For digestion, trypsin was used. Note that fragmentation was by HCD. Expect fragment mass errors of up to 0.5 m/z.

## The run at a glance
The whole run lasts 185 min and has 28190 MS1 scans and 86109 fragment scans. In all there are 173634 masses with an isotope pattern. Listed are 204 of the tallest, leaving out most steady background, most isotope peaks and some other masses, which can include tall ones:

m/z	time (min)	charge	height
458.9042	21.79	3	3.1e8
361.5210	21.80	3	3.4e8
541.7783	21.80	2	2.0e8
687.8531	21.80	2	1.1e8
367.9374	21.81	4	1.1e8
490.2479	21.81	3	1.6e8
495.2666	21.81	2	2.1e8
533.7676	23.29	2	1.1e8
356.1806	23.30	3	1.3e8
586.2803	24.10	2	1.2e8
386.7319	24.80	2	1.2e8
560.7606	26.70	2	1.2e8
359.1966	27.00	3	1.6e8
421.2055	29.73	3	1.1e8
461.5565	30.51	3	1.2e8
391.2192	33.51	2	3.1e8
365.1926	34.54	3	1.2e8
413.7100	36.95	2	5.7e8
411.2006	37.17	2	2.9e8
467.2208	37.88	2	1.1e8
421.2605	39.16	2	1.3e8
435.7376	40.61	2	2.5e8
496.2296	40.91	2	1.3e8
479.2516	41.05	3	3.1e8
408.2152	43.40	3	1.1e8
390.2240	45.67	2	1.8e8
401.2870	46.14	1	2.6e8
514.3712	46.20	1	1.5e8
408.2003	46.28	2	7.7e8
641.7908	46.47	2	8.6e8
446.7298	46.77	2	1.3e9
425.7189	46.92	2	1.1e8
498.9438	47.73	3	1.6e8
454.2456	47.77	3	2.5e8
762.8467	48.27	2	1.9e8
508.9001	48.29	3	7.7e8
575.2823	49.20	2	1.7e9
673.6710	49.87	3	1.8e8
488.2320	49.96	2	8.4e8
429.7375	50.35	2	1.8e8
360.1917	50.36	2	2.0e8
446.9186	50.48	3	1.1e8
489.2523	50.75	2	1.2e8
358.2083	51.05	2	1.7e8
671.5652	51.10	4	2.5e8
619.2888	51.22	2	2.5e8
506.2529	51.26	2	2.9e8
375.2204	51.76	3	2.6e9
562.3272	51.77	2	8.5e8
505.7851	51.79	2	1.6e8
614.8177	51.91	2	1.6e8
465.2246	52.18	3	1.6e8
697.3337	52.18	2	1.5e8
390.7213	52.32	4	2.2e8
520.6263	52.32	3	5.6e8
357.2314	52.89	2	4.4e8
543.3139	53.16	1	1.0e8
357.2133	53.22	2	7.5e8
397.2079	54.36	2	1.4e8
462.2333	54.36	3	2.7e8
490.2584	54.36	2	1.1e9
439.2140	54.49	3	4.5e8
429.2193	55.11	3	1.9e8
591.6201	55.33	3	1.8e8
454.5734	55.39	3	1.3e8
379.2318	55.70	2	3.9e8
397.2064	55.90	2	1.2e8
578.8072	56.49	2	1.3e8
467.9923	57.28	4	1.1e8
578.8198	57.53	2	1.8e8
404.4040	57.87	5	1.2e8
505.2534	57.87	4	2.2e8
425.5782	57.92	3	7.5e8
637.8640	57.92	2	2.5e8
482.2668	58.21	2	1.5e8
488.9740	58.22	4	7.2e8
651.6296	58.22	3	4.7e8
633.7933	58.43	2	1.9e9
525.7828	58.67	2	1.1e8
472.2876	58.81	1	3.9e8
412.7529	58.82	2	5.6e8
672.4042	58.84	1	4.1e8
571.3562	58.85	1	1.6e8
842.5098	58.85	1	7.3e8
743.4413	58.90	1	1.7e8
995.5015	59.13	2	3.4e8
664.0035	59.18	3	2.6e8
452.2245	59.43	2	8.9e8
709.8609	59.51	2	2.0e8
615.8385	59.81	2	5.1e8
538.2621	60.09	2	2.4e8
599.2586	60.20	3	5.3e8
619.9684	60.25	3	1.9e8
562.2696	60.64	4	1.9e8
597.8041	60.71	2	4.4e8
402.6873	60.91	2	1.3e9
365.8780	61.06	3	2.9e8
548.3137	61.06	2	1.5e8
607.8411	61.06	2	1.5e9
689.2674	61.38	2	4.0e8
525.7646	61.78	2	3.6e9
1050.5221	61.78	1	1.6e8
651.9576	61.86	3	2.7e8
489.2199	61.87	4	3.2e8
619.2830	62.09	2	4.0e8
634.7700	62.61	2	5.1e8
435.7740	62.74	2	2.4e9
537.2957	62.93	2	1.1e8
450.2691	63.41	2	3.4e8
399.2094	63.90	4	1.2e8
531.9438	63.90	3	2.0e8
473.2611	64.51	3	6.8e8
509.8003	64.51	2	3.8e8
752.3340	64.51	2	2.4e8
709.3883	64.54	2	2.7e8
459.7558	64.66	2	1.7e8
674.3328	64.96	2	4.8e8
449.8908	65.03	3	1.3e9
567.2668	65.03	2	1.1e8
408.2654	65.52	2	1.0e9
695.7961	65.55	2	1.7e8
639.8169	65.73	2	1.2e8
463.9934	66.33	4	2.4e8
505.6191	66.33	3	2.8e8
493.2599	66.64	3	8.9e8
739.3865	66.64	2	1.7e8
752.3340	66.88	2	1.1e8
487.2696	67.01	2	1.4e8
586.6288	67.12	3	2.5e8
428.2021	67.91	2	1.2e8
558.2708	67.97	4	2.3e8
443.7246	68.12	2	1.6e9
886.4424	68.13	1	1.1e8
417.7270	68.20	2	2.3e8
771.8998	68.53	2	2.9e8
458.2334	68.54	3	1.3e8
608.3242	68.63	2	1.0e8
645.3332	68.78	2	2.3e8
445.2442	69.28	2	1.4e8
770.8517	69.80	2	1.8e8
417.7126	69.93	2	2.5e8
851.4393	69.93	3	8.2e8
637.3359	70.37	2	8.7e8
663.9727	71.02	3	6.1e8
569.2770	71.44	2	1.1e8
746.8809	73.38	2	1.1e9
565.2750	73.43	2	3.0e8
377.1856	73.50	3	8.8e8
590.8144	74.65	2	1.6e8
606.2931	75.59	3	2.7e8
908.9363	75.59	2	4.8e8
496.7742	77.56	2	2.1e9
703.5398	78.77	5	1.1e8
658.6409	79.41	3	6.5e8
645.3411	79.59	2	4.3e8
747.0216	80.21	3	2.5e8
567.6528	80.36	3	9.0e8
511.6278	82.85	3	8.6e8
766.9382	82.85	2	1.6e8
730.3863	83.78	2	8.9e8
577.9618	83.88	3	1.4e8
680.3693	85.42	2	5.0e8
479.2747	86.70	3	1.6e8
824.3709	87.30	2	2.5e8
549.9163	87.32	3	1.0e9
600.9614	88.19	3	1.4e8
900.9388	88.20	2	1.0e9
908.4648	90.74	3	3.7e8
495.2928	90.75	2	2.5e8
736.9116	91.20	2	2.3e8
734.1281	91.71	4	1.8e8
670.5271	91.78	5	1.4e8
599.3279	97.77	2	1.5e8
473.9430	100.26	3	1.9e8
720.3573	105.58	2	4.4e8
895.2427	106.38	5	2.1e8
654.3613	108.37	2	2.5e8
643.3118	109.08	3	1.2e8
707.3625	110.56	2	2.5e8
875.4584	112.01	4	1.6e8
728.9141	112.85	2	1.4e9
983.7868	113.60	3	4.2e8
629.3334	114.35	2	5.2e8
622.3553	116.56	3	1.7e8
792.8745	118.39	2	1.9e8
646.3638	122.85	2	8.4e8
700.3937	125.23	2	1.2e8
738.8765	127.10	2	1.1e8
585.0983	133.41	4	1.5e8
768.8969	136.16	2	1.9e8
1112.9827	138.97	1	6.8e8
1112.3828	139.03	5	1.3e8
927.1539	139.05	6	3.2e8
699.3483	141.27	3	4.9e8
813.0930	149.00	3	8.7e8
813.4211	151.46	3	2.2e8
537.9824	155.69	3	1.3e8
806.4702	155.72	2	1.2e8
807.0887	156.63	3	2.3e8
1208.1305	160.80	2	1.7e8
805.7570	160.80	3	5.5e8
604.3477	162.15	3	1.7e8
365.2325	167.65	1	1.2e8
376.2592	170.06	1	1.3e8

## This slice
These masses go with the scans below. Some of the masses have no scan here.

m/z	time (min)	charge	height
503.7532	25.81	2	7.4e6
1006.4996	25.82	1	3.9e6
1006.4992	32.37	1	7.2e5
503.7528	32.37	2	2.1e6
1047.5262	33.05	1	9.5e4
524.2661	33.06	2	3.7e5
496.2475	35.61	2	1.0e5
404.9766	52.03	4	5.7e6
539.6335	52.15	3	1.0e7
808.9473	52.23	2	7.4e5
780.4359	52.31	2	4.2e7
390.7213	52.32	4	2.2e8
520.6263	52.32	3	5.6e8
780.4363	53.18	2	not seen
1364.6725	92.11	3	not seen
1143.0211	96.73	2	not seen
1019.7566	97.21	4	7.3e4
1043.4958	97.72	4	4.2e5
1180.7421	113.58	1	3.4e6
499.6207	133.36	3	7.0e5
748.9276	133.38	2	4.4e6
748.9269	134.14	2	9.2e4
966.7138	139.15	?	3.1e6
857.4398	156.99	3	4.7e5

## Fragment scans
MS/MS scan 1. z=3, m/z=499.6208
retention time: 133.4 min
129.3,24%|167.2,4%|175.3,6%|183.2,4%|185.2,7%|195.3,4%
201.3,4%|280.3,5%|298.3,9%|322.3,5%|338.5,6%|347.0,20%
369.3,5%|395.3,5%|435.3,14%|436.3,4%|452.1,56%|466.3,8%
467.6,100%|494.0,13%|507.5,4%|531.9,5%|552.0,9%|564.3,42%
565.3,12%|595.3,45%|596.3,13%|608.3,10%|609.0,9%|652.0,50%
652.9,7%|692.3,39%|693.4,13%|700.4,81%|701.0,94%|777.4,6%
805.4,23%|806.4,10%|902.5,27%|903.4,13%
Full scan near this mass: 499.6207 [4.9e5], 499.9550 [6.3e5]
Fragment annotation:
m/z 167.2: a(2)
m/z 195.3: b(2)
m/z 298.3: b(6)^2
m/z 347.0: b(7)^2 or y(5)^2
m/z 395.3: b(4)
m/z 435.3: y(3)
m/z 436.3: y(3) isotope
m/z 452.1: y(7)^2
m/z 466.3: b(5)
m/z 467.6: b(9)^2 or y(12)^3
m/z 494.0: precursor-18^3
m/z 531.9: b(10)^2
m/z 552.0: y(9)^2
m/z 564.3: y(4)
m/z 565.3: y(4) isotope
m/z 595.3: b(6)
m/z 596.3: b(6) isotope
m/z 608.3: y(10)^2
m/z 652.0: y(11)^2
m/z 692.3: y(5) or b(7)
m/z 700.4: y(12)^2
m/z 805.4: y(6) or b(8)
m/z 902.5: y(7)
m/z 903.4: y(7) isotope
Best hit: PPSLAEPLKELFR
Conf.: 99%

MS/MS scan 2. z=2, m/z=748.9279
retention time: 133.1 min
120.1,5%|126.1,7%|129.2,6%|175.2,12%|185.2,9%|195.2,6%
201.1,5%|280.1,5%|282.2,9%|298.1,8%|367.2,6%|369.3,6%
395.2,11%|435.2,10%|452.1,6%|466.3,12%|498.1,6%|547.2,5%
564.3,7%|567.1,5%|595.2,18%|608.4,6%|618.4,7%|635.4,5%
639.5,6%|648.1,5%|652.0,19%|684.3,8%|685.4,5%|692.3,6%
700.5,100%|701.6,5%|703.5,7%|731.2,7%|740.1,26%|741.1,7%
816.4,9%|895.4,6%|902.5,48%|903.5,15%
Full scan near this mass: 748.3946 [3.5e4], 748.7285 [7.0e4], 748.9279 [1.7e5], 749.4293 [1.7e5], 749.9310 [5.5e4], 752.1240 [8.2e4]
The same neutral mass as scan 1, at another charge and at about the same time. The peaks in common include scan 1's b(5), b(6), y(3), y(4), y(7), y(10)^2, y(11)^2 and y(12)^2.
Fragment annotation:
m/z 120.1: Imm-F
m/z 175.2: y(1)
m/z 195.2: b(2)
m/z 282.2: b(3)
m/z 367.2: a(4)
m/z 395.2: b(4)
m/z 435.2: y(3)
m/z 466.3: b(5)
m/z 547.2: y(4)-17
m/z 564.3: y(4)
m/z 595.2: b(6)
m/z 608.4: y(10)^2
m/z 652.0: y(11)^2
m/z 700.5: y(12)^2
m/z 740.1: precursor-18^2
m/z 902.5: y(7)
m/z 903.5: y(7) isotope
Best hit: PPSLAEPLKELFR
Conf.: 99%

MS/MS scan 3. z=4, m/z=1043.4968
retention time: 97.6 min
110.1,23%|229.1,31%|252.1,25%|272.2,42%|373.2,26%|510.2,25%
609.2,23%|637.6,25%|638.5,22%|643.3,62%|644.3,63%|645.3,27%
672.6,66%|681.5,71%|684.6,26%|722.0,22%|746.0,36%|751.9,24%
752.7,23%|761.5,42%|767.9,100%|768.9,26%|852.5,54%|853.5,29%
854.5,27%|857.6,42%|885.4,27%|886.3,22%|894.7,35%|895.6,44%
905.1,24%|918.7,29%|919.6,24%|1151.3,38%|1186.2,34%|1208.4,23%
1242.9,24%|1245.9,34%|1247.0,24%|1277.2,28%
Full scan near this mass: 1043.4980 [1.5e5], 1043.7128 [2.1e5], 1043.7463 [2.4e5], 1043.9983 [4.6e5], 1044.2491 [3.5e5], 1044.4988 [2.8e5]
Fragment annotation: no ion series assigned
Best hit: no reliable match

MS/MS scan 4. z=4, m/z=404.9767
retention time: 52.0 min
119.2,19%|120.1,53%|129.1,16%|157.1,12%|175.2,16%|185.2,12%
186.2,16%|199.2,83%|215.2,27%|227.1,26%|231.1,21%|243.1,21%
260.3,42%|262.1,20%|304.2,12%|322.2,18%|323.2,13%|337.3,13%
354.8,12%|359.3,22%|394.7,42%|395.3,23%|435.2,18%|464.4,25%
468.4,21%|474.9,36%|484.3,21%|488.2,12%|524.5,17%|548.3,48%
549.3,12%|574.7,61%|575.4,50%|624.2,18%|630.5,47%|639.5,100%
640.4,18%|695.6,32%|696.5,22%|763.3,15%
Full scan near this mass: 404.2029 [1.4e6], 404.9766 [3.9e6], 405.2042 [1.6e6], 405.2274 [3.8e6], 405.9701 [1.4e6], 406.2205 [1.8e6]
Fragment annotation:
m/z 157.1: y(1)-18
m/z 175.2: y(1)
m/z 199.2: a(2)
m/z 227.1: b(2)
m/z 260.3: y(4)^2
m/z 304.2: y(2)
m/z 322.2: b(3)-18
m/z 464.4: y(11)^3
m/z 474.9: y(7)^2
m/z 524.5: y(8)^2
m/z 574.7: y(9)^2
m/z 639.5: y(10)^2
m/z 695.6: y(11)^2
m/z 763.3: y(6)
Best hit: LILETVK(+57.02)EDSKER
Conf.: 65%

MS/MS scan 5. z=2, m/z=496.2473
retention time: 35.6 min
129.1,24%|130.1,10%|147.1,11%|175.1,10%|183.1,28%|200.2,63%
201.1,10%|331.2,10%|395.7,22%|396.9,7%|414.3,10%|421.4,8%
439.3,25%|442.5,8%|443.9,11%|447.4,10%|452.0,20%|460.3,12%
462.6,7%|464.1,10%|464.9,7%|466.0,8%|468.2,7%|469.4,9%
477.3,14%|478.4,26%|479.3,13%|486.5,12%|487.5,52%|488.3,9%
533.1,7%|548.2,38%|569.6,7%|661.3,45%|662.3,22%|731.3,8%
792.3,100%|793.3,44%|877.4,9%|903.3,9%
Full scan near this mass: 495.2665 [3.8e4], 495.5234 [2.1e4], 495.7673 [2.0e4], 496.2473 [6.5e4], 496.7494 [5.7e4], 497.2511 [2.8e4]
Fragment annotation:
m/z 129.1: y(1)-18
m/z 147.1: y(1)
m/z 183.1: b(2)-17
m/z 200.2: b(2)
m/z 331.2: b(3)
m/z 477.3: y(4)
m/z 487.5: precursor-18^2
m/z 548.2: y(5)
m/z 661.3: y(6)
m/z 662.3: y(6) isotope
m/z 792.3: y(7)
m/z 793.3: y(7) isotope
Best hit: AQMLAN(+0.98)QSK
Conf.: 55%
Lower-ranked matches: AQMLANQ(+0.98)SK (prob. 45%)
These differ only in where the modification sits.

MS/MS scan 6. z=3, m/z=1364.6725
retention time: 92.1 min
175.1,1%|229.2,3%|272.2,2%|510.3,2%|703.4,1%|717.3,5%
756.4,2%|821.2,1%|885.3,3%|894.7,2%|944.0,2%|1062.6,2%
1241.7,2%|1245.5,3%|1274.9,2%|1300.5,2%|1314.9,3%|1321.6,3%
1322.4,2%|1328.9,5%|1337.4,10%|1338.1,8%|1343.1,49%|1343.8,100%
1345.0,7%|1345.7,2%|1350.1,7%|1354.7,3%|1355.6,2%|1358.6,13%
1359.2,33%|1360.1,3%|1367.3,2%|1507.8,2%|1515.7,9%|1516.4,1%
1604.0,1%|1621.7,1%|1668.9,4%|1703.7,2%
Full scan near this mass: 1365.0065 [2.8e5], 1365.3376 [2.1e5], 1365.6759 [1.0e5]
Fragment annotation:
m/z 175.1: y(1)
m/z 229.2: b(2)
m/z 272.2: y(2)
m/z 717.3: b(13)^2
m/z 756.4: y(6)
m/z 885.3: y(7)
m/z 894.7: b(17)^2
m/z 1062.6: b(10)
m/z 1343.8: y(11)-18
m/z 1345.0: y(11)-18 isotope
m/z 1358.6: precursor-18^3
m/z 1515.7: y(27)^2
Best hit: EVLPASPRPDQSRPTGVPTPTSVLSC(+57.02)PSYEEVM(+15.99)HTPR via the M+1 peak
Conf.: 90%

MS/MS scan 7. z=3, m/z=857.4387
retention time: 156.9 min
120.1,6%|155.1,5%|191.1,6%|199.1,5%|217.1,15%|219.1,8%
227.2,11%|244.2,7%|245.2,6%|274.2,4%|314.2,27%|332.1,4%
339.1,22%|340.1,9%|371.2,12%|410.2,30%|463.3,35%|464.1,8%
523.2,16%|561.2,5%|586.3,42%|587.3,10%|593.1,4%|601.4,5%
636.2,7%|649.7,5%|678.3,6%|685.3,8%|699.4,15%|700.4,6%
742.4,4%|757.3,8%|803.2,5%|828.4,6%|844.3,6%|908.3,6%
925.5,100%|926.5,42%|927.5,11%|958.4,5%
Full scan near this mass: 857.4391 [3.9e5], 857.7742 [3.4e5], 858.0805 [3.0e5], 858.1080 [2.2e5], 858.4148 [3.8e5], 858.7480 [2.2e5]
Fragment annotation:
m/z 120.1: Imm-F
m/z 191.1: a(2)
m/z 219.1: b(2)
m/z 463.3: y(8)^2
m/z 586.3: y(5)
m/z 587.3: y(5) isotope
m/z 601.4: b(12)^2
m/z 649.7: b(13)^2
m/z 685.3: y(12)^2
m/z 699.4: y(6)
m/z 700.4: y(6) isotope
m/z 803.2: b(8)
m/z 828.4: y(7)
m/z 925.5: y(8)
m/z 926.5: y(8) isotope
Best hit: AFAGPEDDLDLGPFSLPELPLQTK
Conf.: 90%

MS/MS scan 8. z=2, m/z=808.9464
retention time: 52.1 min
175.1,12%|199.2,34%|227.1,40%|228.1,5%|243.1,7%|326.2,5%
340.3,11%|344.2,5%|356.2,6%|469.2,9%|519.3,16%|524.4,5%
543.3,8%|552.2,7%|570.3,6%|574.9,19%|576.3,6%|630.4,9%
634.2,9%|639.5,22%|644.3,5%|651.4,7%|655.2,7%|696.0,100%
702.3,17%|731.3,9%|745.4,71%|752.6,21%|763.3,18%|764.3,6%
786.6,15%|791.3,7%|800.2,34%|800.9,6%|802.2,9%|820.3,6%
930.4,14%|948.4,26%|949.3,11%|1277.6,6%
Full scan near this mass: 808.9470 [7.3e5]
Fragment annotation:
m/z 175.1: y(1)
m/z 199.2: a(2)
m/z 227.1: b(2)
m/z 340.3: b(3)
m/z 469.2: b(4)
m/z 519.3: y(4)
m/z 524.4: y(8)^2
m/z 552.2: b(5)-18
m/z 570.3: b(5)
m/z 574.9: y(9)^2
m/z 630.4: y(10)-18^2
m/z 634.2: y(5)
m/z 639.5: y(10)^2
m/z 651.4: b(6)-18
m/z 696.0: y(11)^2
m/z 752.6: y(12)^2
m/z 763.3: y(6)
m/z 764.3: y(6) isotope
m/z 800.2: precursor-18^2
m/z 930.4: y(7)-18
m/z 948.4: y(7)
m/z 949.3: y(7) isotope
m/z 1277.6: y(10)
Best hit: LILETVK(+57.02)EDSKER
Conf.: 65%
Lower-ranked matches: LILETVKE(+57.02)DSKER (prob. 5%)
These differ only in where the modification sits.

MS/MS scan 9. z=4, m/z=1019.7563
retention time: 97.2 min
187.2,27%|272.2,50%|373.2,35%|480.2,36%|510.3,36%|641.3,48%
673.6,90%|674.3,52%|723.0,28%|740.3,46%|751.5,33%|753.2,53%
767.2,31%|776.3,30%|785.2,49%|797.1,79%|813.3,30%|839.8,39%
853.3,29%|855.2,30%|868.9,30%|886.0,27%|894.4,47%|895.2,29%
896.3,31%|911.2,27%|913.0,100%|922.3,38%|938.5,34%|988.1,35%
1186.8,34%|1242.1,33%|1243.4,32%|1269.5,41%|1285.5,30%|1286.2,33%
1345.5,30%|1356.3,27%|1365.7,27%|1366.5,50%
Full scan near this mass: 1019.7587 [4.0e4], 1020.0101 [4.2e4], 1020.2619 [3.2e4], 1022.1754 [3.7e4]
Fragment annotation:
m/z 187.2: y(3)^2
m/z 272.2: y(2)
m/z 373.2: y(3)
m/z 510.3: y(4) or b(5)
m/z 641.3: y(5)
m/z 740.3: y(6)
m/z 853.3: y(14)^2
m/z 894.4: b(17)^2
m/z 911.2: b(26)^3
m/z 1242.1: b(24)^2
m/z 1285.5: b(25)^2
m/z 1345.5: y(11)
m/z 1365.7: b(26)^2
Best hit: EVLPASPRPDQSRPTGVPTPTSVLSC(+57.02)PSYEEVMHTPR via the M+1 peak
Conf.: 90%

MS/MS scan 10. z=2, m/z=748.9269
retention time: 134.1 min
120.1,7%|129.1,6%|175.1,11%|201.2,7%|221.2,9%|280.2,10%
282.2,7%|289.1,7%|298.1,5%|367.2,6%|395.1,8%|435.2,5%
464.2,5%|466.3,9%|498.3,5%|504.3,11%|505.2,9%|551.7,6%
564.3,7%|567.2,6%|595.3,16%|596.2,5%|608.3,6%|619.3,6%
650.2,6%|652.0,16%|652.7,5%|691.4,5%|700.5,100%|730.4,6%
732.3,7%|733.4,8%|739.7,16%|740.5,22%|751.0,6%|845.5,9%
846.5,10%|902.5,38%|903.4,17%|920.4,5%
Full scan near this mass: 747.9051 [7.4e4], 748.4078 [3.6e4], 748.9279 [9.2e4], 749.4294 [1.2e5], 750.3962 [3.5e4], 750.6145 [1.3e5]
Same neutral mass as scan 1, at another charge. Recurring here: scan 1's b(5), b(6), y(3), y(4), y(7), y(10)^2, y(11)^2 and y(12)^2.
Fragment annotation:
m/z 120.1: Imm-F
m/z 175.1: y(1)
m/z 282.2: b(3)
m/z 367.2: a(4)
m/z 395.1: b(4)
m/z 435.2: y(3)
m/z 466.3: b(5)
m/z 564.3: y(4)
m/z 567.2: a(6)
m/z 595.3: b(6)
m/z 596.2: b(6) isotope
m/z 608.3: y(10)^2
m/z 652.0: y(11)^2
m/z 700.5: y(12)^2
m/z 739.7: precursor-18^2
m/z 902.5: y(7)
m/z 903.4: y(7) isotope
Best hit: PPSLAEPLKELFR
Conf.: 99%

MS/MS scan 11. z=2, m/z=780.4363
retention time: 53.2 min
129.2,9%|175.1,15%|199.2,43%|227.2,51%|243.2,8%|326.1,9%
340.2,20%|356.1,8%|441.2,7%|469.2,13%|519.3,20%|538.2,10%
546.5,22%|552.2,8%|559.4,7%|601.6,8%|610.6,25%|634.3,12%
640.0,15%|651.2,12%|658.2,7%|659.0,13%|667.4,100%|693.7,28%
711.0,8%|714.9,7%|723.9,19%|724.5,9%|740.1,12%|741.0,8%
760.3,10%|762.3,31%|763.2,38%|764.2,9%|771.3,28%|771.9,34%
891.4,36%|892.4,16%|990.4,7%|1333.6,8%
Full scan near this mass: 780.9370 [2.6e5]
Fragment annotation:
m/z 175.1: y(1)
m/z 199.2: a(2)
m/z 227.2: b(2)
m/z 340.2: b(3)
m/z 441.2: a(4)
m/z 469.2: b(4)
m/z 519.3: y(4)
m/z 546.5: y(9)^2
m/z 552.2: b(5)-18
m/z 634.3: y(5)
m/z 658.2: y(11)-18^2
m/z 667.4: y(11)^2
m/z 714.9: y(12)-18^2
m/z 723.9: y(12)^2
m/z 763.2: y(6)
m/z 764.2: y(6) isotope
m/z 771.3: precursor-18^2
m/z 891.4: y(7)
m/z 892.4: y(7) isotope
m/z 990.4: y(8)
m/z 1333.6: y(11)
Best hit: LILETVKEDSKER
Conf.: 99%

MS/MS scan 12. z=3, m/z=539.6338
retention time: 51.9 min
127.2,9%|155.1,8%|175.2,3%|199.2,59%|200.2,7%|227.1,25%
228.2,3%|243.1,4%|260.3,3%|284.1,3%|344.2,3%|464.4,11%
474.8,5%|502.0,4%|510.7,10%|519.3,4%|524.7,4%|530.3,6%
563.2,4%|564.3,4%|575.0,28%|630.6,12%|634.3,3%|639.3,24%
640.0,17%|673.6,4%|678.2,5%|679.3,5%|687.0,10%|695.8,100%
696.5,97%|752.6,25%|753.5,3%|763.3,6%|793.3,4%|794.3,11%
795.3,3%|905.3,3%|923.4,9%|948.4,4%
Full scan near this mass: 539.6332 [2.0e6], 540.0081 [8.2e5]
Compared with scan 11, the neutral mass is about 57.02 Da heavier. The peaks in common include scan 11's b(2), y(1), y(4), y(5) and y(6). Moved by the same mass, divided by the ion's charge: scan 11's y(7) to 948.4, y(9)^2 to 575.0, y(11)^2 to 695.8, y(12)^2 to 752.6.
Fragment annotation:
m/z 175.2: y(1)
m/z 199.2: a(2)
m/z 227.1: b(2)
m/z 260.3: y(4)^2
m/z 464.4: y(11)^3
m/z 474.8: y(7)^2
m/z 519.3: y(4)
m/z 575.0: y(9)^2
m/z 630.6: y(10)-18^2 or y(10)-17^2
m/z 634.3: y(5)
m/z 639.3: y(10)^2
m/z 687.0: y(11)-18^2
m/z 695.8: y(11)^2
m/z 752.6: y(12)^2
m/z 763.3: y(6)
m/z 948.4: y(7)
Best hit: LILETVK(+57.02)EDSKER
Conf.: 90%

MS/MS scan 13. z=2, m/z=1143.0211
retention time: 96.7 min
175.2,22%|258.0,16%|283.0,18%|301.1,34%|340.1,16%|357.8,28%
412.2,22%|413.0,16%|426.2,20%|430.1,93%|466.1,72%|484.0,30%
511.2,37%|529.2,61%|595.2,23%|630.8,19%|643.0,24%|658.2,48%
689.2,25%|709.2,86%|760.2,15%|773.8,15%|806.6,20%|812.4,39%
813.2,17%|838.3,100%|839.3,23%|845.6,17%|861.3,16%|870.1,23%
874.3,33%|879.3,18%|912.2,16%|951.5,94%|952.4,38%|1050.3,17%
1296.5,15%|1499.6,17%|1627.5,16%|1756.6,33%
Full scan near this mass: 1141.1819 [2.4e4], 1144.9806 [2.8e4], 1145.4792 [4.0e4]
Fragment annotation:
m/z 175.2: y(1)
m/z 283.0: b(3)-18
m/z 301.1: b(3)
m/z 412.2: b(4)-18
m/z 430.1: b(4)
m/z 466.1: y(4)
m/z 511.2: b(5)-18
m/z 529.2: b(5)
m/z 595.2: y(5)
m/z 658.2: b(6)
m/z 709.2: y(6)
m/z 838.3: y(7)
m/z 839.3: y(7) isotope
m/z 874.3: b(8)
m/z 879.3: y(15)^2
m/z 951.5: y(8)
m/z 952.4: y(8) isotope
m/z 1050.3: y(9)
m/z 1296.5: y(11)
m/z 1756.6: y(15)
Best hit: DGQEVEESDFVVLENEGPHR
Conf.: 99%

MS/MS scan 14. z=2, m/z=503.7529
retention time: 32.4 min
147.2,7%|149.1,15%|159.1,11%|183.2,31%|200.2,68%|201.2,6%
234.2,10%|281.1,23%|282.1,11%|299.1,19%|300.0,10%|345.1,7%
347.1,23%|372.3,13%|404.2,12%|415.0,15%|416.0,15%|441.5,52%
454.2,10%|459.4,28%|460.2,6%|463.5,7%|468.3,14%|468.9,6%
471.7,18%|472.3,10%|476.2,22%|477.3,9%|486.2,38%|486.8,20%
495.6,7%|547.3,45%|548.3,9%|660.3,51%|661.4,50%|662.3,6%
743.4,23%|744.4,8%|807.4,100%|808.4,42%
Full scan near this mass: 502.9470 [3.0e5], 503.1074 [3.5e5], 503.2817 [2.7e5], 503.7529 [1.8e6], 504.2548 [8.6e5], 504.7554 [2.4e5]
Fragment annotation:
m/z 147.2: y(1)
m/z 183.2: b(2)-17
m/z 200.2: b(2)
m/z 234.2: y(2)
m/z 345.1: y(3)-17
m/z 347.1: b(3)
m/z 404.2: y(7)^2
m/z 460.2: b(4)
m/z 468.3: y(8)^2
m/z 476.2: y(4)
m/z 477.3: y(4) isotope
m/z 547.3: y(5)
m/z 548.3: y(5) isotope
m/z 660.3: y(6)
m/z 807.4: y(7)
m/z 808.4: y(7) isotope
Best hit: AQM(+15.99)LANQSK
Conf.: 99%

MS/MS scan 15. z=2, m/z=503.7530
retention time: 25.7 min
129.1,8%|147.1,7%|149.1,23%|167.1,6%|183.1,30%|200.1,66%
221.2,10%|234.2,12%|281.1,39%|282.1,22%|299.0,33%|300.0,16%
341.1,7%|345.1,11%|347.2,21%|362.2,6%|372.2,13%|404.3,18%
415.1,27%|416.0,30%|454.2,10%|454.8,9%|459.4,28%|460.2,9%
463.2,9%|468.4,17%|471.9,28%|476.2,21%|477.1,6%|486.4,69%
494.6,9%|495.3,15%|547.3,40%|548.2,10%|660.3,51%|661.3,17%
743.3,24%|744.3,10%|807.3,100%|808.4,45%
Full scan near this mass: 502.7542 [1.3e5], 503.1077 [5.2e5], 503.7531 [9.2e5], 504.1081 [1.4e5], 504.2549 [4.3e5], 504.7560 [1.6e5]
Same precursor as scan 14, but 7 min earlier. Shared peaks include that scan's y(1), y(2), y(4), y(5), y(6), y(7), y(7)^2 and y(8)^2.
Fragment annotation:
m/z 129.1: y(1)-18
m/z 147.1: y(1)
m/z 183.1: b(2)-17
m/z 200.1: b(2)
m/z 234.2: y(2)
m/z 347.2: b(3)
m/z 362.2: y(3)
m/z 404.3: y(7)^2
m/z 468.4: y(8)^2
m/z 476.2: y(4)
m/z 477.1: y(4) isotope
m/z 494.6: precursor-18^2
m/z 547.3: y(5)
m/z 548.2: y(5) isotope
m/z 660.3: y(6)
m/z 661.3: y(6) isotope
m/z 807.3: y(7)
m/z 808.4: y(7) isotope
Best hit: AQM(+15.99)LANQSK
Conf.: 99%

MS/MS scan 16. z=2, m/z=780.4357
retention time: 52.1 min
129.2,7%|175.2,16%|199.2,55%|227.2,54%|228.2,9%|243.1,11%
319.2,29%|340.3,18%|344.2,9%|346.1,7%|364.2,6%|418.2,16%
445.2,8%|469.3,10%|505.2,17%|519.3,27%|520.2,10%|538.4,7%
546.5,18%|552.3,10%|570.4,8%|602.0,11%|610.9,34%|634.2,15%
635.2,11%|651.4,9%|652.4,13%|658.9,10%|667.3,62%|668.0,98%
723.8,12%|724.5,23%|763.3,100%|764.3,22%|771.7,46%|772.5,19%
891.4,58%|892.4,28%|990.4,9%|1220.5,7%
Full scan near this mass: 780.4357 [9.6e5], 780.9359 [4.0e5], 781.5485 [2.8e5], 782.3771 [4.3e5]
Same precursor as scan 11. The peaks in common include scan 11's y(4), y(5), y(6), y(7), y(8), y(9)^2, y(11)^2 and y(12)^2.
Fragment annotation:
m/z 175.2: y(1)
m/z 199.2: a(2)
m/z 227.2: b(2)
m/z 340.3: b(3)
m/z 469.3: b(4)
m/z 519.3: y(4)
m/z 520.2: y(4) isotope
m/z 546.5: y(9)^2
m/z 552.3: b(5)-18
m/z 570.4: b(5)
m/z 602.0: y(10)-18^2
m/z 610.9: y(10)^2
m/z 634.2: y(5)
m/z 651.4: b(6)-18
m/z 667.3: y(11)^2
m/z 723.8: y(12)^2
m/z 763.3: y(6)
m/z 764.3: y(6) isotope
m/z 771.7: precursor-18^2
m/z 891.4: y(7)
m/z 892.4: y(7) isotope
m/z 990.4: y(8)
m/z 1220.5: y(10)
Best hit: LILETVKEDSKER
Conf.: 99%

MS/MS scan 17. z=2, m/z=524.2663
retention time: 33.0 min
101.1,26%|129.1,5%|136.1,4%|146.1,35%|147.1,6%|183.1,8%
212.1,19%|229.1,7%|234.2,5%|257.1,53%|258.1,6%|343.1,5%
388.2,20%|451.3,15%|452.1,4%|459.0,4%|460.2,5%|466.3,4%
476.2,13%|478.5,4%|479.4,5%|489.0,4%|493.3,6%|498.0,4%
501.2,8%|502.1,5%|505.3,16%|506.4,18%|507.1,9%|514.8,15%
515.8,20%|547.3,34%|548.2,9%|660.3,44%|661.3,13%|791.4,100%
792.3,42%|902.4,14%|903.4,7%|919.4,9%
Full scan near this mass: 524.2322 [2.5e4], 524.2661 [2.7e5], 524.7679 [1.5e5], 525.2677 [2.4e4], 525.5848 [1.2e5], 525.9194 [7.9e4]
Against scan 15, the neutral mass is about 41.03 Da heavier. Recurring here: that scan's y(2), y(4), y(5) and y(6). Shifted by that mass: scan 15's b(3) to 388.2.
Fragment annotation:
m/z 101.1: a(1)
m/z 229.1: a(2)
m/z 234.2: y(2)
m/z 257.1: b(2)
m/z 388.2: b(3)
m/z 451.3: y(8)-18^2
m/z 460.2: y(8)^2
m/z 476.2: y(4)
m/z 501.2: b(4)
m/z 547.3: y(5)
m/z 548.2: y(5) isotope
m/z 660.3: y(6)
m/z 661.3: y(6) isotope
m/z 791.4: y(7)
m/z 792.3: y(7) isotope
m/z 902.4: y(8)-17
m/z 903.4: y(8)-17 isotope
m/z 919.4: y(8)
Best hit: (+57.02)-AQMLANQSK
Conf.: 90%

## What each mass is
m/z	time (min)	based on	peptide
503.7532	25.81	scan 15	AQM(+15.99)LANQSK
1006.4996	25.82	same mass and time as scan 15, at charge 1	AQM(+15.99)LANQSK
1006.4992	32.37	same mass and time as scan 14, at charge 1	AQM(+15.99)LANQSK
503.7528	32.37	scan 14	AQM(+15.99)LANQSK
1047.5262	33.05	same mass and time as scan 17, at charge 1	(+57.02)-AQMLANQSK
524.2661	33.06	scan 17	(+57.02)-AQMLANQSK
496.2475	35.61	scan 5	AQMLAN(+0.98)QSK (site uncertain)
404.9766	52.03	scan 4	LILETVK(+57.02)EDSKER (uncertain)
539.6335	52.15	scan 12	LILETVK(+57.02)EDSKER
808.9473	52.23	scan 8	LILETVK(+57.02)EDSKER (uncertain)
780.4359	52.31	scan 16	LILETVKEDSKER
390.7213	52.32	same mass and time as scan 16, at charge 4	LILETVKEDSKER
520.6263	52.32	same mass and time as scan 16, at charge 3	LILETVKEDSKER
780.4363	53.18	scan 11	LILETVKEDSKER
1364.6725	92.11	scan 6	EVLPASPRPDQSRPTGVPTPTSVLSC(+57.02)PSYEEVM(+15.99)HTPR via the M+1 peak
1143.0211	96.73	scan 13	DGQEVEESDFVVLENEGPHR
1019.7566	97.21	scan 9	EVLPASPRPDQSRPTGVPTPTSVLSC(+57.02)PSYEEVMHTPR via the M+1 peak
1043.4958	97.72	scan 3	unknown
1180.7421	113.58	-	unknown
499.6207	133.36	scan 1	PPSLAEPLKELFR
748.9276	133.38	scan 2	PPSLAEPLKELFR
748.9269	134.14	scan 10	PPSLAEPLKELFR
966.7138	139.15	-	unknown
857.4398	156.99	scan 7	AFAGPEDDLDLGPFSLPELPLQTK